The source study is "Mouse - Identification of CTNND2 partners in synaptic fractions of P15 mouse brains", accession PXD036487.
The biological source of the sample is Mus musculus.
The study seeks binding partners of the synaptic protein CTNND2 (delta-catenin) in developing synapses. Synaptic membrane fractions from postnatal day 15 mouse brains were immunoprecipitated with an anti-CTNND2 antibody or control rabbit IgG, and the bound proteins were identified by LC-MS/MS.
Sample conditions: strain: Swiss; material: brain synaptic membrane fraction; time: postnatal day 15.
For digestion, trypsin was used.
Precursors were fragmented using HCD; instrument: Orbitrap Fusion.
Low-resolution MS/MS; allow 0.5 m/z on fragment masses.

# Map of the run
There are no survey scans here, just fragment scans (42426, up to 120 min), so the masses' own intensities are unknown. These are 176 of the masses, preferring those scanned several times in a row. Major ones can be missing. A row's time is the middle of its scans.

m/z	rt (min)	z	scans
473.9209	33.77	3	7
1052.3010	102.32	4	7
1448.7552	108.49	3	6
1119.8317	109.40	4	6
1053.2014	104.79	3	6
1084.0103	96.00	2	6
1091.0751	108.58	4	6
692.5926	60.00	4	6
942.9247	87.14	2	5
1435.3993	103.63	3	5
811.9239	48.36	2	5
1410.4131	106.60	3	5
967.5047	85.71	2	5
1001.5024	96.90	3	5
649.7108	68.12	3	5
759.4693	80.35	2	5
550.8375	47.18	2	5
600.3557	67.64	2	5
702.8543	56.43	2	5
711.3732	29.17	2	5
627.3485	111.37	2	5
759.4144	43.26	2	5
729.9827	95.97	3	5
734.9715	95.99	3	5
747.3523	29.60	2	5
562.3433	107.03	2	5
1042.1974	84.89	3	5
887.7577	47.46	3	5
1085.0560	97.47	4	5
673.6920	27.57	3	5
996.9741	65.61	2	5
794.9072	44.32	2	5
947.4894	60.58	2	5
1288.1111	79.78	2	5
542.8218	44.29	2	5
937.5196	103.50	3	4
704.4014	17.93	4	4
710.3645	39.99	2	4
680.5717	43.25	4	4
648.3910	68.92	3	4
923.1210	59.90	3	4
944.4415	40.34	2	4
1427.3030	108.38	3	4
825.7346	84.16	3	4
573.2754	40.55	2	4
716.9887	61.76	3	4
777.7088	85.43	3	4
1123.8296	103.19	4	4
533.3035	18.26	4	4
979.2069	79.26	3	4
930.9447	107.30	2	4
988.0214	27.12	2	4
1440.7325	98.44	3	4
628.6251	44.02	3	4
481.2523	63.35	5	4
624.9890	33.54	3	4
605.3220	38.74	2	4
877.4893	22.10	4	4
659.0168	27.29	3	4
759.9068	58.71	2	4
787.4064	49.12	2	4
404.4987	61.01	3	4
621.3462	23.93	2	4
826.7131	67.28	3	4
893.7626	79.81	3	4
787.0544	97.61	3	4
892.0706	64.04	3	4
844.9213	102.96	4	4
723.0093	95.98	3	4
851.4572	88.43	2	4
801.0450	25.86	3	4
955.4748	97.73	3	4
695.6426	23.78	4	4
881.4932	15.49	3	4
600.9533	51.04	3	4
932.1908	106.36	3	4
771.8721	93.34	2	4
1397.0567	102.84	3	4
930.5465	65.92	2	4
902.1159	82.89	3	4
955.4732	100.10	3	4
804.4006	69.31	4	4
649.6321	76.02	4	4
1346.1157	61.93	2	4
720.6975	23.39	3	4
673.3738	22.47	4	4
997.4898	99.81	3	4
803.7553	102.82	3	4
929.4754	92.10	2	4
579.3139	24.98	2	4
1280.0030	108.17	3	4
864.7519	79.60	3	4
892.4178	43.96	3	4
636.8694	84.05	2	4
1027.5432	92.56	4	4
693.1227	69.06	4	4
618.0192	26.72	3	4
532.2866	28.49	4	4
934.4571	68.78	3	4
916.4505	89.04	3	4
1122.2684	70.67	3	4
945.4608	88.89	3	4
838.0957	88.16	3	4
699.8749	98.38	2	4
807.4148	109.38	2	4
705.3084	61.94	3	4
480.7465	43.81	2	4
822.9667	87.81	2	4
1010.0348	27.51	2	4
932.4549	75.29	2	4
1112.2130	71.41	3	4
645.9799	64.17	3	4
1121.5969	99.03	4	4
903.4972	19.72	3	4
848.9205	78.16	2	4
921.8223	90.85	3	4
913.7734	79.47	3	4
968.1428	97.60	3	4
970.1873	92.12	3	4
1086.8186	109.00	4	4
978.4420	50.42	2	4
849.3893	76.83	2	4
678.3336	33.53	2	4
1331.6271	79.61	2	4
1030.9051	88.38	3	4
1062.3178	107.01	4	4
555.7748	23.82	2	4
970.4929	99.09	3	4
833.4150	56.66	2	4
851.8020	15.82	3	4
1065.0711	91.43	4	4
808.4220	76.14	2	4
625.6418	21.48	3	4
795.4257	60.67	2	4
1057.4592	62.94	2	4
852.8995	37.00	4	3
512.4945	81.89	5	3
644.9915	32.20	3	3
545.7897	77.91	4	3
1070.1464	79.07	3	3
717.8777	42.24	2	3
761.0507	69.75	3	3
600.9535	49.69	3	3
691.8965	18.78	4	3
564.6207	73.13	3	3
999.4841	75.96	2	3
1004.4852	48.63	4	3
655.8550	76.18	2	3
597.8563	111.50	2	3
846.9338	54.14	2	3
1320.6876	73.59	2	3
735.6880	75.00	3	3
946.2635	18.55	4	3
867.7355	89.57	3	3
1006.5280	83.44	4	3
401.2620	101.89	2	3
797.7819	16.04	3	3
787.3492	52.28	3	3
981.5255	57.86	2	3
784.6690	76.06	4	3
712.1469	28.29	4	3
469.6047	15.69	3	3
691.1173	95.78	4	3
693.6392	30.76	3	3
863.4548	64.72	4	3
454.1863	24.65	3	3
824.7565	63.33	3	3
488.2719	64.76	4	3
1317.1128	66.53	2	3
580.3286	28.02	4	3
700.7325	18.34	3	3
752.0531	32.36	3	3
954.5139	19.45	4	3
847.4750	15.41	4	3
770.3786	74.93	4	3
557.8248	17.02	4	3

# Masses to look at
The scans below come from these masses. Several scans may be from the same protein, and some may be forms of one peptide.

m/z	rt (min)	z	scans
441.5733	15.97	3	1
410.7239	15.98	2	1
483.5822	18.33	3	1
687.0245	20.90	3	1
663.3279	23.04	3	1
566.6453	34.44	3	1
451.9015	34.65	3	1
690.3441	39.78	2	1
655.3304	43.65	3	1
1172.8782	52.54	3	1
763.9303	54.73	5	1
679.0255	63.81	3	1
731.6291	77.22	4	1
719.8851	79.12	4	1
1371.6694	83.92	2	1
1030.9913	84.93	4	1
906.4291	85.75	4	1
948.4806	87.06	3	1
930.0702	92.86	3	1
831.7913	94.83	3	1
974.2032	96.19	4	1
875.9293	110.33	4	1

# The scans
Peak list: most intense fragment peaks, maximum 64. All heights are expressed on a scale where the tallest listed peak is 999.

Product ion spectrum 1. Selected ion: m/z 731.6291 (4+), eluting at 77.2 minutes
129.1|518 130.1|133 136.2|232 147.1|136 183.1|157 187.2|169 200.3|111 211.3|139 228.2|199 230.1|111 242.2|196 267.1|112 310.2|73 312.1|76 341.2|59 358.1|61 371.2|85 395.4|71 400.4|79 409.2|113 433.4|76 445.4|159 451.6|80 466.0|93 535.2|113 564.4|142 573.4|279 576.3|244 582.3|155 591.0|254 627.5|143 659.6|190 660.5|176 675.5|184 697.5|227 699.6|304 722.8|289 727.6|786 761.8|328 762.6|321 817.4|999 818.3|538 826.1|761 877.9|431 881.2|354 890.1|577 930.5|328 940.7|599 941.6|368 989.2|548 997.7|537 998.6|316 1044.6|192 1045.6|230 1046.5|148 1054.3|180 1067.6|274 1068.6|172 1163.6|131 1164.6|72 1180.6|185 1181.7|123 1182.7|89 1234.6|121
Peak annotations:
147.1: y1
445.4: y4
576.3: y5
675.5: y6
1067.6: y9
1180.6: y10
591.0: y10^2
761.8: y13^2
826.1: y14^2
890.1: y15^2
940.7: y16^2
627.5: y16^3
997.7: y17^2
1054.3: y18^2
242.2: b2
371.2: b3
817.4: b7
409.2: b7^2
930.5: b8
466.0: b8^2
1044.6: b9
573.4: b10^2
129.1: y1-H2O
1163.6: y10-NH3
136.2: imm Y
818.3: b7+i
1068.6: y9+i
1164.6: y10-NH3+i
1181.7: y10+i
Putative peptide: LKEEDMALNTQQDNILYQTVMGLKK
P(correct): 0.99

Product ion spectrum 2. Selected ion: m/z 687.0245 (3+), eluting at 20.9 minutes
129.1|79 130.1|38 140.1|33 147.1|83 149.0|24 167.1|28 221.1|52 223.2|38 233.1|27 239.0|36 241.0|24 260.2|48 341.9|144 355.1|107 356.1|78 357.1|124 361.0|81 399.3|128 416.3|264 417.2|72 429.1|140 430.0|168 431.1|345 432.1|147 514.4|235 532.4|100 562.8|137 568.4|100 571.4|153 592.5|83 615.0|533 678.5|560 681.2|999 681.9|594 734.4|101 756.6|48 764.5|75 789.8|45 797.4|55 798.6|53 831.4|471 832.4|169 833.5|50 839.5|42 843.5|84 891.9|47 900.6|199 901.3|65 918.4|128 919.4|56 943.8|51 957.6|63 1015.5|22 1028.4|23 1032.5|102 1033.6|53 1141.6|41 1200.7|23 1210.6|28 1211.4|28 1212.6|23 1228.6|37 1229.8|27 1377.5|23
Peak annotations:
147.1: y1
260.2: y2
223.2: y4^2
532.4: y5
734.4: y7
831.4: y8
416.3: y8^2
918.4: y9
1032.5: y10
1377.5: y13
417.2: b3
341.9: b5^2
797.4: b6
514.4: b8^2
1141.6: b9
571.4: b9^2
1228.6: b10
615.0: b10^2
764.5: b13^2
843.5: b15^2
900.6: b16^2
129.1: y1-H2O
1015.5: y10-NH3
1210.6: b10-H2O
233.1: a2
399.3: b6^2 or b3-H2O
681.2: precursor-H2O^3
832.4: y8+i
919.4: y9+i
1033.6: y10+i
1229.8: b10+i
Putative peptide: LFRHKDTENSPTTSANLK
P(correct): 0.99

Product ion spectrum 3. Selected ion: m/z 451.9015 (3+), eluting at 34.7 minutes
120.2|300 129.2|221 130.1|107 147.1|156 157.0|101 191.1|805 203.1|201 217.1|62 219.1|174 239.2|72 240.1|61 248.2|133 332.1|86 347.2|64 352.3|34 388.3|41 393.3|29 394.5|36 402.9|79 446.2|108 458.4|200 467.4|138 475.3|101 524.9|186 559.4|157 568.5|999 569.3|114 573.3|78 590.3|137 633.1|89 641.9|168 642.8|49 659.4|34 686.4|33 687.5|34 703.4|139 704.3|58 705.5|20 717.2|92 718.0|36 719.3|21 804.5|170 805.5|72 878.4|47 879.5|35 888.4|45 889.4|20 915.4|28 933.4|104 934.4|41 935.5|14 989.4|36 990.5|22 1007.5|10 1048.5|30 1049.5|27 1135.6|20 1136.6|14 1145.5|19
Peak annotations:
147.1: y1
248.2: y2
347.2: y3
475.3: y4
590.3: y5
703.4: y6
352.3: y6^2
804.5: y7
402.9: y7^2
933.4: y8
467.4: y8^2
1048.5: y9
524.9: y9^2
1135.6: y10
568.5: y10^2
641.9: y11^2
219.1: b2
1007.5: b9
129.2: y1-H2O
573.3: y5-NH3
686.4: y6-NH3
559.4: y10-H2O^2
989.4: b9-H2O
191.1: a2
458.4: y8-H2O^2 or y4-NH3
446.2: precursor-H2O^3
120.2: imm F
704.3: y6+i
805.5: y7+i
934.4: y8+i
1136.6: y10+i
Putative peptide: AFSDETLDKVTK
P(correct): 0.99

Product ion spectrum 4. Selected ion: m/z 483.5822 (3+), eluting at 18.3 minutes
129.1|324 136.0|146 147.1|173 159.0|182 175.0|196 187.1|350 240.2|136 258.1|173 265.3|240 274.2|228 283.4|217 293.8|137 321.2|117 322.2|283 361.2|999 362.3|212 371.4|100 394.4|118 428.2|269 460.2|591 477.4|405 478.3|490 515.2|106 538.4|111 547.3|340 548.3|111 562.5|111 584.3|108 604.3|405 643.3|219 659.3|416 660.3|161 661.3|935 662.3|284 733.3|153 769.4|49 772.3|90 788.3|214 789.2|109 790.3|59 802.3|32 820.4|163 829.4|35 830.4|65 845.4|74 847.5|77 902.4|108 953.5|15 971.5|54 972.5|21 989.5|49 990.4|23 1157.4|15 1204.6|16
Peak annotations:
175.0: y1
274.2: y2
361.2: y3
460.2: y4
547.3: y5
604.3: y6
661.3: y7
847.5: y9
258.1: b2
428.2: b4
515.2: b5
659.3: b7
788.3: b8
845.4: b9
902.4: b10
989.5: b11
643.3: y7-H2O
772.3: y8-H2O
829.4: y9-H2O
830.4: y9-NH3
240.2: b2-H2O
584.3: b6-H2O
321.2: b7-H2O^2
971.5: b11-H2O
477.4: precursor-H2O^3
362.3: y3+i
548.3: y5+i
660.3: b7+i
662.3: y7+i
789.2: b8+i
972.5: b11-H2O+i
990.4: b11+i
Putative peptide: KEAVSSGEGGSVSVR
P(correct): 0.99

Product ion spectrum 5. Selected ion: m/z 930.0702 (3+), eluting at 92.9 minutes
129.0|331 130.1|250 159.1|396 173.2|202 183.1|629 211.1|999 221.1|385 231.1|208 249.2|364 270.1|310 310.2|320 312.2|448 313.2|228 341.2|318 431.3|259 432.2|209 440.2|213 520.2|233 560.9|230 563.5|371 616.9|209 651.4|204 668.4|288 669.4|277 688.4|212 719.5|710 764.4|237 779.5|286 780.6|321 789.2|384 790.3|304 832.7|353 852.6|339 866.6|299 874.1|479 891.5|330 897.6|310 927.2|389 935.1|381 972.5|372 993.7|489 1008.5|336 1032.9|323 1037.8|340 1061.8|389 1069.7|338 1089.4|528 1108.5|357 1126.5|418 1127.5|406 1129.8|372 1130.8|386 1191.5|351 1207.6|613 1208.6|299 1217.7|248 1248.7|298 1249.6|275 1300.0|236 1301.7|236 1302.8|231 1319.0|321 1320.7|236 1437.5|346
Peak annotations:
993.7: y9
780.6: y15^2
1037.8: y20^2
1301.7: y25^2
764.4: b15^2
832.7: b16^2
159.1: imm W
Putative peptide: WQGGERSM[Oxidation]SGHSGPGHMMNR[Dimethyl]GGMSGR
P(correct): 0.30

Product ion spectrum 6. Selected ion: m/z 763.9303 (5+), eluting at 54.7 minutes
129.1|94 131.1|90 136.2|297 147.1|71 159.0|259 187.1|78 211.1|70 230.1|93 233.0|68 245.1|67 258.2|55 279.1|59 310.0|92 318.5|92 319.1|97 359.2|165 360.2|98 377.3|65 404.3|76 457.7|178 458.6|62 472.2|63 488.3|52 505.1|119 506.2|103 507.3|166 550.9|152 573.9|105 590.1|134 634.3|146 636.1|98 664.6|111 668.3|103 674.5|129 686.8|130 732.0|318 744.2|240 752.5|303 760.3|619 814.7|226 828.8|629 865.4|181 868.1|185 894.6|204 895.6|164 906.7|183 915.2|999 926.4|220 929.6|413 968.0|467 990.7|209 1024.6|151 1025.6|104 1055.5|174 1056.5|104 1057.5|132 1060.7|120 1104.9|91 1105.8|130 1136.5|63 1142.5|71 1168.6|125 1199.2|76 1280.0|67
Peak annotations:
147.1: y1
752.5: y7
1055.5: y10
1057.5: b22^2
828.8: b26^3
129.1: y1-H2O
230.1: y2-H2O
136.2: imm Y
1056.5: y10+i
Putative peptide: NHSKYPAPSSSSSSSSSSSSSSPSSVNYSESNSTDSTK
P(correct): 0.90

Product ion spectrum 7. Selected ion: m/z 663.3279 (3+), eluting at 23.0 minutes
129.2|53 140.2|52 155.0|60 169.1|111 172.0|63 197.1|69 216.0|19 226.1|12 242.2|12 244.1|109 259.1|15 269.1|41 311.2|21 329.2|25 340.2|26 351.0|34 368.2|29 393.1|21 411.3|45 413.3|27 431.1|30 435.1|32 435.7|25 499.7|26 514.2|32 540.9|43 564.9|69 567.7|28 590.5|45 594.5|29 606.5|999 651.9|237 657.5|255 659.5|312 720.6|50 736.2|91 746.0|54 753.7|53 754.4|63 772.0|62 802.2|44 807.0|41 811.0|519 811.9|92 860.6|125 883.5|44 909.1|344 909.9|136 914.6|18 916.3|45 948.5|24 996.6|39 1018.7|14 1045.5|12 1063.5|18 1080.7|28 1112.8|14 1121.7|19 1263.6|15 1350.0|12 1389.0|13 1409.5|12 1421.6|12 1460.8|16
Peak annotations:
244.1: y2
948.5: y10
1063.5: y11
659.5: y13^2
811.0: y16^2
860.6: y17^2
909.1: y18^2
606.5: y18^3
172.0: b2
269.1: b3
368.2: b4
129.2: y1-H2O
155.0: b2-NH3
340.2: a4
657.5: precursor-H2O^3
Putative peptide: GNPVNSTRVDTGATGSTEPK
P(correct): 0.90

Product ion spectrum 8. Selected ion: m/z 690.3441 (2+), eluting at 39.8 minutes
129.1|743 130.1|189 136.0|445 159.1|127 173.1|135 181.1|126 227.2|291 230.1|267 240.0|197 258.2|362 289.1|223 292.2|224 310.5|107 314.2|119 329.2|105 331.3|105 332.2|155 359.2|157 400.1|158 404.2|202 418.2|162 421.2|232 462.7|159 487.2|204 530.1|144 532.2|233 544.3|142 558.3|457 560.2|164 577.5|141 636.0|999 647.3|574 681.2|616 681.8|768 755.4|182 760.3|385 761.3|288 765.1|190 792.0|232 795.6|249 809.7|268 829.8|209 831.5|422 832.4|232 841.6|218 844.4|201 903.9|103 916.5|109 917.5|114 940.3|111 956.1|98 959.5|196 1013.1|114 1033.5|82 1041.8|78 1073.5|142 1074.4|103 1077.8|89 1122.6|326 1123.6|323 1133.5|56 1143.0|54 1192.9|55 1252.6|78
Peak annotations:
289.1: y3
418.2: y4
560.2: y6
647.3: y7
760.3: y8
831.5: y9
959.5: y10
1122.6: y11
258.2: b2
421.2: b3
240.0: b2-H2O
404.2: b3-NH3
532.2: b4-NH3
1073.5: b10-H2O
230.1: a2
681.8: precursor-H2O^2
136.0: imm Y
832.4: y9+i
Putative peptide: QEYQALSAAEKAA
P(correct): 0.99

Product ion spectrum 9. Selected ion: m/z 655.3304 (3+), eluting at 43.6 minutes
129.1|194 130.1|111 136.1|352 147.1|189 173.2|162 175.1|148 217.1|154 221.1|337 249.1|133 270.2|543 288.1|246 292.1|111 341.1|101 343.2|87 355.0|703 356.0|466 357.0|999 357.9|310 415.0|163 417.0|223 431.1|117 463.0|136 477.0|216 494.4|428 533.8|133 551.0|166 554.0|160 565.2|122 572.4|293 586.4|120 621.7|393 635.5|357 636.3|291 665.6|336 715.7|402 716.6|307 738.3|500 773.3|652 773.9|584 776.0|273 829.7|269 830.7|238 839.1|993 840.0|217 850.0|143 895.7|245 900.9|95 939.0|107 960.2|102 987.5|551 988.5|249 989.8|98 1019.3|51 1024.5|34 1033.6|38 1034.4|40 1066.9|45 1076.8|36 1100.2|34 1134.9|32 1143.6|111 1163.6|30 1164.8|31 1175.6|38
Peak annotations:
147.1: y1
987.5: y9
494.4: y9^2
1143.6: y11
572.4: y11^2
665.6: y13^2
715.7: y14^2
773.3: y15^2
839.1: y16^2
895.7: y17^2
939.0: y18^2
175.1: b2
288.1: b3
129.1: y1-H2O
270.2: b3-H2O
850.0: b17-H2O^2
635.5: b13-H2O^2 or b6
988.5: y9+i
Putative peptide: SSLMDTADGVPVNSRVSTK
P(correct): 0.99

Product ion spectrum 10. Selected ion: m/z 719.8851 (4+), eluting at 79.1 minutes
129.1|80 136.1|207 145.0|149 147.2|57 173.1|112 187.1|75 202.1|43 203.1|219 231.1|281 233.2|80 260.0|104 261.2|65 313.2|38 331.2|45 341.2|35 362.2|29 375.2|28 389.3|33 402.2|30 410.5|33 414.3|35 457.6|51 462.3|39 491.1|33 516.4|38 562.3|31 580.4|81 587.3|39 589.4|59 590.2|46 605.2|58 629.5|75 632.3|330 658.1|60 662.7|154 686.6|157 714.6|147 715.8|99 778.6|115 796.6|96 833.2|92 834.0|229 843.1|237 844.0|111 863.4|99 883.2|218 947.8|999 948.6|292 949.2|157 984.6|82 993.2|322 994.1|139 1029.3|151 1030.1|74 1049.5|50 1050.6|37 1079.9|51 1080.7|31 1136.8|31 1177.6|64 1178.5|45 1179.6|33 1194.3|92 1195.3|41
Peak annotations:
147.2: y1
516.4: y4
629.5: y5
414.3: y7^2
947.8: y17^2
632.3: y17^3
1029.3: y18^2
686.6: y18^3
1079.9: y19^2
1136.8: y20^2
1194.3: y21^2
883.2: y23^3
231.1: b2
362.2: b3
605.2: b5
129.1: y1-H2O
587.3: b5-H2O
203.1: a2
796.6: b13^2 or y21^3
136.1: imm Y
Putative peptide: TEMQDNTYPEILRSNLGSVVLQLKK
P(correct): 0.99

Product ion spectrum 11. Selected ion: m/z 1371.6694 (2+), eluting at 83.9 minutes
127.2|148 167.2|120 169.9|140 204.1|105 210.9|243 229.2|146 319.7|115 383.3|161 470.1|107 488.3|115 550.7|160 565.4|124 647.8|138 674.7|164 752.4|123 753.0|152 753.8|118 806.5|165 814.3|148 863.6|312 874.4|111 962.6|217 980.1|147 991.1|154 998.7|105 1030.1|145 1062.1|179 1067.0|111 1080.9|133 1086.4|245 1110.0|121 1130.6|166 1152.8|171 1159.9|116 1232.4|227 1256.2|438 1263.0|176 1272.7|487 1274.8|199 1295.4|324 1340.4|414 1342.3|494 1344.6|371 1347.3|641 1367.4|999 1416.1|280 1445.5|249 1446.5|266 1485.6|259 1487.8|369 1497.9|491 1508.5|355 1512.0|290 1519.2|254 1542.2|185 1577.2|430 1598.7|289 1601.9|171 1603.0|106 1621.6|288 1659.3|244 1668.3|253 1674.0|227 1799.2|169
Peak annotations: no assignments
Putative peptide: no reliable match

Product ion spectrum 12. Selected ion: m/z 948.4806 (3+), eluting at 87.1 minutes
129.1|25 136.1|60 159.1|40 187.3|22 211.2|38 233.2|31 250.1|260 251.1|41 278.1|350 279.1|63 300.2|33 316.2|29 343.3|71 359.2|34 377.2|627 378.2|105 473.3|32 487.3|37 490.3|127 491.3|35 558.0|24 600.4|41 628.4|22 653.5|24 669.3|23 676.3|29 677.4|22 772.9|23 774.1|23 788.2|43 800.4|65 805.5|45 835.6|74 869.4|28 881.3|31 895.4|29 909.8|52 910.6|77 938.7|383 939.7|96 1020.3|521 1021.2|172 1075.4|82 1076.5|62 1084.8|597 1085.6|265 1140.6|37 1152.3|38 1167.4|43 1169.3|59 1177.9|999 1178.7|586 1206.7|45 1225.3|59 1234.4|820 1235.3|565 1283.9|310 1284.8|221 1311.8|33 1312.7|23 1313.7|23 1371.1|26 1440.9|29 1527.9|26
Peak annotations:
343.3: y3
487.3: y5
600.4: y6
800.4: y8
1311.8: y13
1440.9: y14
1527.9: y15
938.7: y19^2
1020.3: y20^2
1084.8: y21^2
1177.9: y22^2
1234.4: y23^2
1283.9: y24^2
278.1: b2
377.2: b3
490.3: b4
676.3: b5
805.5: b6
129.1: y1-H2O
1075.4: y21-H2O^2
359.2: b3-H2O
473.3: b4-NH3
250.1: a2
136.1: imm Y
159.1: imm W
378.2: b3+i
491.3: b4+i
1312.7: y13+i
Putative peptide: NYVLWEYGGYASEGVKQVAELGSPVK
P(correct): 0.99

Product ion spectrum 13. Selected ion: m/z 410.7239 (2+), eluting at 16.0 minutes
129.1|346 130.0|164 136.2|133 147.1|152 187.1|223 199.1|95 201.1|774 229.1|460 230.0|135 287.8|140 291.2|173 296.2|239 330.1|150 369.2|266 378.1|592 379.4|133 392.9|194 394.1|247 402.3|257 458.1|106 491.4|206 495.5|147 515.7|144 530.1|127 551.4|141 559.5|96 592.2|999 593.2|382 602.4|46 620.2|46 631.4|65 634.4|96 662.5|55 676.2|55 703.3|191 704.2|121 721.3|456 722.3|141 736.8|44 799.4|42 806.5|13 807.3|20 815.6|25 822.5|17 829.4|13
Peak annotations:
147.1: y1
291.2: y3
378.1: y4
491.4: y5
592.2: y6
721.3: y7
229.1: b2
330.1: b3
129.1: y1-H2O
187.1: y2-NH3
703.3: y7-H2O
201.1: a2
593.2: y6+i
722.3: y7+i
Putative peptide: VETISSGK
P(correct): 0.99

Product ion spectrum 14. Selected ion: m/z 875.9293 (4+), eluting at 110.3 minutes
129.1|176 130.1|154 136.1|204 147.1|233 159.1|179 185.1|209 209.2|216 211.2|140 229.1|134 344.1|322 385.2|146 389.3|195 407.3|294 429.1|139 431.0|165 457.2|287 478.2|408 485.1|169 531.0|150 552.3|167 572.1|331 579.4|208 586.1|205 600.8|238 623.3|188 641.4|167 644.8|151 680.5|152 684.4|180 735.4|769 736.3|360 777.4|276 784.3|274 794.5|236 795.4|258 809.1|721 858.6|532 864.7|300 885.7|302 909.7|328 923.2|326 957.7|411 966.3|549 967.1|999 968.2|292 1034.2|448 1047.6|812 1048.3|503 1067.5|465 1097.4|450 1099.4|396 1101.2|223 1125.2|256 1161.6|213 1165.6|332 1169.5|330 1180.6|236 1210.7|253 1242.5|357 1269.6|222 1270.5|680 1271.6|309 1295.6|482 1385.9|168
Peak annotations:
147.1: y1
389.3: y3
552.3: y4
623.3: y5
1169.5: y10
1270.5: y11
784.3: y14^2
209.2: b2
478.2: b5
735.4: b13^2
809.1: b14^2
858.6: b15^2
966.3: b17^2
644.8: b17^3
1165.6: b21^2
777.4: b21^3
129.1: y1-H2O
957.7: b17-H2O^2
136.1: imm Y
1271.6: y11+i
Putative peptide: HAVAVMTVRELFDFVTDPSITADNMDAYLEK isolated at M+2
P(correct): 0.75
Other contenders: HAVAVMTVRELFDFVTDPSITADN[Deamidated]MDAYLEK isolated at M+1 (confidence 0.10)
The extra dalton could be deamidation or an isotope peak.

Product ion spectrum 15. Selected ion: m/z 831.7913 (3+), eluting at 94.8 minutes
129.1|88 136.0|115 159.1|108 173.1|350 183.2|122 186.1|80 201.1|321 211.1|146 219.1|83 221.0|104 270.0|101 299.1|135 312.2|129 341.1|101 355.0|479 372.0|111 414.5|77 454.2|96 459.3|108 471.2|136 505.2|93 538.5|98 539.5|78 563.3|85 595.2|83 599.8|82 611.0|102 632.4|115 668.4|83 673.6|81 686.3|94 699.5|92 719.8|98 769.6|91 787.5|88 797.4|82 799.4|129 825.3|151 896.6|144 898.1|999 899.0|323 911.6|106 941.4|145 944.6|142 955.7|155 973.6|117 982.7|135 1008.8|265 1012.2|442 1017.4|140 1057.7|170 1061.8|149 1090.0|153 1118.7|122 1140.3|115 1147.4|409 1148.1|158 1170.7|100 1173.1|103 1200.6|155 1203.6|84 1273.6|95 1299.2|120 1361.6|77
Peak annotations:
459.3: y4
686.3: y6
799.4: y7
1200.6: y11
898.1: y16^2
955.7: y17^2
1012.2: y18^2
1061.8: y19^2
1118.7: y20^2
1147.4: y21^2
1203.6: y22^2
201.1: b2
372.0: b4
471.2: b5
699.5: b7
719.8: b14^2
129.1: y1-H2O
668.4: y6-H2O
355.0: b4-NH3
454.2: b5-NH3
173.1: a2
Putative peptide: SLGNVLDPRDIISGQELQVLQAK
P(correct): 0.99

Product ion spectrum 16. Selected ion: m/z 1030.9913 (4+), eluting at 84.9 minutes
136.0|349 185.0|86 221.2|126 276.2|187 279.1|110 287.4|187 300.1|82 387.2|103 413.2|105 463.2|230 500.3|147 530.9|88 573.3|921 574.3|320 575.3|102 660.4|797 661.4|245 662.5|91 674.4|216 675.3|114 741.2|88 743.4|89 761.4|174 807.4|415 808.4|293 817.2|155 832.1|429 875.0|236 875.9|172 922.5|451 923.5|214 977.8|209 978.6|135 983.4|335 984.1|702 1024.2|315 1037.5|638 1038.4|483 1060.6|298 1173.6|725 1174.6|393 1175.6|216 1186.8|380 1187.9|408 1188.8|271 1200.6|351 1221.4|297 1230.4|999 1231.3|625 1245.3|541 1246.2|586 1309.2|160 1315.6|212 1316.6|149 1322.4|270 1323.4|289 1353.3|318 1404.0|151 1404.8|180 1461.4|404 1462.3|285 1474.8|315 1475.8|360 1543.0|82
Peak annotations:
276.2: y2
573.3: y5
287.4: y5^2
660.4: y6
807.4: y7
922.5: y8
1037.5: y9
1200.6: y10
1315.6: y11
832.1: y14^2
1245.3: y23^2
1309.2: y24^2
1474.8: y27^2
674.4: b6
761.4: b7
1060.6: b10
530.9: b10^2
1173.6: b11
817.2: b15^2
1024.2: b20^2
1186.8: b23^2
1230.4: b24^2
1322.4: b26^2
1404.0: b27^2
1461.4: b28^2
1543.0: b29^2
743.4: b7-H2O
1187.9: y33^3 or y21^2
136.0: imm Y
574.3: y5+i
661.4: y6+i
675.3: b6+i
923.5: y8+i
1038.4: y9+i
1174.6: b11+i
1316.6: y11+i
Putative peptide: VKEFGISPSDIPFSQGGGSRPDLSPSYDYDDFSPSITR
P(correct): 0.99

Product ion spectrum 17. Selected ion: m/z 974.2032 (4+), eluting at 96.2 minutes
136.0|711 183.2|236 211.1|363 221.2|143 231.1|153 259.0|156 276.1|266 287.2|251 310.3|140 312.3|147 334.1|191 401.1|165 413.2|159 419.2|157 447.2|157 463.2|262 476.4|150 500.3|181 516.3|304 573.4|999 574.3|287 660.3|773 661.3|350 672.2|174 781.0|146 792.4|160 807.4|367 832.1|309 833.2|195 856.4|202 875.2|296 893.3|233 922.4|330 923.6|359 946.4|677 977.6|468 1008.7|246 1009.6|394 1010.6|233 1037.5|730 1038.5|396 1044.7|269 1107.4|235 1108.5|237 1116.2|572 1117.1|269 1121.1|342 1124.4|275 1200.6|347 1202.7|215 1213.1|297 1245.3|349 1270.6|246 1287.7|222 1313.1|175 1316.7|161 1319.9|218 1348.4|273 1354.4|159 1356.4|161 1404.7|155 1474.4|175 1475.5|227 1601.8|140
Relative to scan 16, the neutral mass is about 227.15 Da lighter. The peaks in common include scan 16's y5^2, y6, y7, y8, y9, y10, y14^2 and y23^2. Shifted by that mass: that scan's b6 to 447.2 (b4 here), b11 to 946.4 (b9 here).
Peak annotations:
276.1: y2
476.4: y4
573.4: y5
287.2: y5^2
660.3: y6
807.4: y7
922.4: y8
1037.5: y9
1200.6: y10
832.1: y14^2
1116.2: y19^2
792.4: y21^3
1245.3: y23^2
1121.1: y31^3
334.1: b3
447.2: b4
946.4: b9
516.3: b5-H2O
136.0: imm Y
574.3: y5+i
661.3: y6+i
1038.5: y9+i
Putative peptide: EFGISPSDIPFSQGGGSRPDLSPSYDYDDFSPSITR
P(correct): 0.90

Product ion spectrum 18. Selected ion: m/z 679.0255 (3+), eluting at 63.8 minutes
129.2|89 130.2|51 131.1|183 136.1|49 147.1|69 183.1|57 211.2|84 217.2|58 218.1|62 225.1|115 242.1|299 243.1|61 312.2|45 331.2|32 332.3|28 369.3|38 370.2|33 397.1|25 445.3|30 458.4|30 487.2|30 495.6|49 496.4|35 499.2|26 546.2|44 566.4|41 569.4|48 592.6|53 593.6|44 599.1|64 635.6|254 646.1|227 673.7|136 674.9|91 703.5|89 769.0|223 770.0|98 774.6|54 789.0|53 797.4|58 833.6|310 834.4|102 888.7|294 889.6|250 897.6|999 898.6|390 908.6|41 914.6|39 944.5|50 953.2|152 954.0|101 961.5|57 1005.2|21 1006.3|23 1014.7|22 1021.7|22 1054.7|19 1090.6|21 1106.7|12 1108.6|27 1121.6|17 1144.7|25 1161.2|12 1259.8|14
Peak annotations:
147.1: y1
218.1: y2
331.2: y3
495.6: y8^2
1090.6: y9
646.1: y11^2
703.5: y12^2
769.0: y13^2
833.6: y14^2
897.6: y15^2
961.5: y16^2
242.1: b2
499.2: b4
789.0: b13^2
129.2: y1-H2O
888.7: y15-H2O^2
225.1: b2-NH3
Putative peptide: LQQEMDSLTFRNLQLAK
P(correct): 0.99

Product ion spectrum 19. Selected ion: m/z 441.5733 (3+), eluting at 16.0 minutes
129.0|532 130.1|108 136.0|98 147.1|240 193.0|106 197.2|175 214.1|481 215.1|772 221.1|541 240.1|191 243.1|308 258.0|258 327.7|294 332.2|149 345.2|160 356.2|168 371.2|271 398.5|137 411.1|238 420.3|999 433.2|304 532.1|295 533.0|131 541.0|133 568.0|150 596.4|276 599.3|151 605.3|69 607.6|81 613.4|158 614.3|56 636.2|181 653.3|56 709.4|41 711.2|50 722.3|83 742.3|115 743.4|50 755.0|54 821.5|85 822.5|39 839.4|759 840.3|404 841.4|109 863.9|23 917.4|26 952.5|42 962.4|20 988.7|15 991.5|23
Peak annotations:
147.1: y1
332.2: y3
613.4: y6
742.3: y7
839.4: y8
420.3: y8^2
952.5: y9
541.0: y10^2
605.3: y11^2
243.1: b2
371.2: b3
356.2: b6^2
991.5: b9
215.1: a2
596.4: y11-H2O^2 or y6-NH3
614.3: y6+i
743.4: y7+i
840.3: y8+i
Putative peptide: LEQIPEGSHKGK
P(correct): 0.99

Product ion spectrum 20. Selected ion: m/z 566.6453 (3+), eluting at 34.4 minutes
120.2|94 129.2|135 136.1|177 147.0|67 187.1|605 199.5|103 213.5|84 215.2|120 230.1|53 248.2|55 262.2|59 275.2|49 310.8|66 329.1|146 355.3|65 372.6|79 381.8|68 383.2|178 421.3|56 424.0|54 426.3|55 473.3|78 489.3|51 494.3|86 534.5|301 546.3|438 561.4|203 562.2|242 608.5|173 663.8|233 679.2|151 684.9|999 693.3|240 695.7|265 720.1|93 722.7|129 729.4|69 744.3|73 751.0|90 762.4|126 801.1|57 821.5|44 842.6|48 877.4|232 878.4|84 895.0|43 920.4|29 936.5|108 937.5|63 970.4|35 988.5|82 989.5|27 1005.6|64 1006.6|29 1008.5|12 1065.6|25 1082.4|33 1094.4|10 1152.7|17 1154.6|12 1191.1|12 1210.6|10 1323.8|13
Peak annotations:
147.0: y1
275.2: y2
489.3: y4
762.4: y7
381.8: y7^2
877.4: y8
1005.6: y9
1152.7: y10
383.2: b3
546.3: b4
693.3: b5
821.5: b6
936.5: b7
1065.6: b8
562.2: b9^2
744.3: y7-H2O
494.3: y9-H2O^2
355.3: a3
120.2: imm F
136.1: imm Y
878.4: y8+i
937.5: b7+i
1006.6: y9+i
Putative peptide: RIIYFQDEGSLTKK
P(correct): 0.99

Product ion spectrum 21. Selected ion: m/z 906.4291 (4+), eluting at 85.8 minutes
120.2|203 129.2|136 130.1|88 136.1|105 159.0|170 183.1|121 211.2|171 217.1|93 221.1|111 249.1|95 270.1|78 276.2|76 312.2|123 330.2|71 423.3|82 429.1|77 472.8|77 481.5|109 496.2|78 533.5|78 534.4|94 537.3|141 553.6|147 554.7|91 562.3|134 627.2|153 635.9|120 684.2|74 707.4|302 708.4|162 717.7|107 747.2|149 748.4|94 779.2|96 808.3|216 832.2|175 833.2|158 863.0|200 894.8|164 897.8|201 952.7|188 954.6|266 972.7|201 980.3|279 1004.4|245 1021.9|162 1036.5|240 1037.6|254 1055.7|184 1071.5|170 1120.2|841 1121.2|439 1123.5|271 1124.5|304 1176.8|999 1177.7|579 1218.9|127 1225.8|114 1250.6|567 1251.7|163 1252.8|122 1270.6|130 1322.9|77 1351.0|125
Peak annotations:
276.2: y2
423.3: y3
537.3: y4
707.4: y6
808.3: y7
1036.5: y10
1123.5: y11
684.2: b12^2
1055.7: b18^2
1120.2: b19^2
747.2: b19^3
1250.6: b21^2
863.0: b22^3
1351.0: b24^2
972.7: b26^3
429.1: b4-H2O
562.3: b5 or y11^2
635.9: b11^2 or y12^2
1176.8: y21^2 or b20^2
1270.6: y12 or b11
120.2: imm F
159.0: imm W
708.4: y6+i
Putative peptide: SDEDDWSKPLPPSERLEQELFSGGNTGINFEK isolated at M+1
P(correct): 0.55
Other contenders: SDEDDWSKPLPPSERLEQ[Deamidated]ELFSGGNTGINFEK (confidence 0.25)
The extra dalton could be deamidation or an isotope peak.

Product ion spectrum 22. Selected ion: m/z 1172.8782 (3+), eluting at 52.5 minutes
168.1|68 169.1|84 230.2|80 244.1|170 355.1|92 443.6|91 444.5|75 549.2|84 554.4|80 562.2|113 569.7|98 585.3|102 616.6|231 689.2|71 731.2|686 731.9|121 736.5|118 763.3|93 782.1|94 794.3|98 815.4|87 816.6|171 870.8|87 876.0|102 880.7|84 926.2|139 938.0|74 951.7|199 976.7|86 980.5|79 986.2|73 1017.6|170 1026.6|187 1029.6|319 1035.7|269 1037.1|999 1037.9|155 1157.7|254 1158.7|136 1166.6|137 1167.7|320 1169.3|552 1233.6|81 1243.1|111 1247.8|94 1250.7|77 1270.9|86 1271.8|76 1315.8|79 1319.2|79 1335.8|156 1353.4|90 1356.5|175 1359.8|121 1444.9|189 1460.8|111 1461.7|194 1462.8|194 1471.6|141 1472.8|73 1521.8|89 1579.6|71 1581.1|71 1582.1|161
Peak annotations:
244.1: y2
616.6: y6
816.6: y8
1471.6: y14
736.5: y14^2
1037.1: y21^2
554.4: b5
870.8: b8
585.3: b11^2
1444.9: b14
1581.1: b32^2
1026.6: a10
1472.8: y14+i
Putative peptide: VNRAISNDALDSSTPGSEGSSPDAQEDVTGDSLPK
P(correct): 0.90

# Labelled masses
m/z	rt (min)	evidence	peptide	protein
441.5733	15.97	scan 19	LEQIPEGSHKGK	Map4
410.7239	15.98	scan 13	VETISSGK	Gprin1
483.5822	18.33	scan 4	KEAVSSGEGGSVSVR	Gprin1
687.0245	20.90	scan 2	LFRHKDTENSPTTSANLK	Bcas1
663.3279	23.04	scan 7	GNPVNSTRVDTGATGSTEPK	Gprin1
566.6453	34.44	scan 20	RIIYFQDEGSLTKK	Spon1
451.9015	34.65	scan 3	AFSDETLDKVTK	Spon1
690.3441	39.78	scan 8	QEYQALSAAEKAA	Mrps27
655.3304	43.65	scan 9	SSLMDTADGVPVNSRVSTK	Dip2b
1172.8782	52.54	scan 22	VNRAISNDALDSSTPGSEGSSPDAQEDVTGDSLPK	Map9
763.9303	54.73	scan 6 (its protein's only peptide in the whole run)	NHSKYPAPSSSSSSSSSSSSSSPSSVNYSESNSTDSTK	Ranbp10 (rests on one peptide)
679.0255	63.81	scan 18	LQQEMDSLTFRNLQLAK	Ppp1r21
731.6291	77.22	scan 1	LKEEDMALNTQQDNILYQTVMGLKK	Riok1
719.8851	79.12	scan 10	TEMQDNTYPEILRSNLGSVVLQLKK	Dhx15
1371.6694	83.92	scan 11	unknown	-
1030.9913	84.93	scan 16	VKEFGISPSDIPFSQGGGSRPDLSPSYDYDDFSPSITR	Kif2a
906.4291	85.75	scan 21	SDEDDWSKPLPPSERLEQELFSGGNTGINFEK isolated at M+1 (uncertain)	Ddx3x (or a close relative), if the peptide is right
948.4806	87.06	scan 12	NYVLWEYGGYASEGVKQVAELGSPVK	Spon1
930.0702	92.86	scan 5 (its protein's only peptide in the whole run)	WQGGERSM[Oxidation]SGHSGPGHMMNR[Dimethyl]GGMSGR (only a guess)	Safb, if the peptide is right (rests on one peptide)
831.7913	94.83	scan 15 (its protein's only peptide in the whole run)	SLGNVLDPRDIISGQELQVLQAK	Vars2 (rests on one peptide)
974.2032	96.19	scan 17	EFGISPSDIPFSQGGGSRPDLSPSYDYDDFSPSITR	Kif2a
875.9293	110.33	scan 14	HAVAVMTVRELFDFVTDPSITADNMDAYLEK isolated at M+2 (uncertain)	Riok1

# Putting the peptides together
- Scans 1 and 14: 2 peptides of Serine/threonine-protein kinase RIO1 (Riok1, Q922Q2). These scans cover residues 370-400 and 449-473 of its 567 residues.
- Scans 3, 12 and 20: 3 peptides of Spondin-1 (Spon1, Q8VCC9). These scans cover residues 28-39, 167-180 and 242-267 of its 807 residues.
- Scans 4, 7 and 13: 3 peptides of G protein-regulated inducer of neurite outgrowth 1 (Gprin1, Q3UNH4). These scans cover residues 194-201, 311-325 and 543-562 of its 932 residues.
- Scans 16 and 17: 2 peptides of Isoform 1 of Kinesin-like protein KIF2A (Kif2a, P28740-1). These scans cover residues 522-559 of its 716 residues.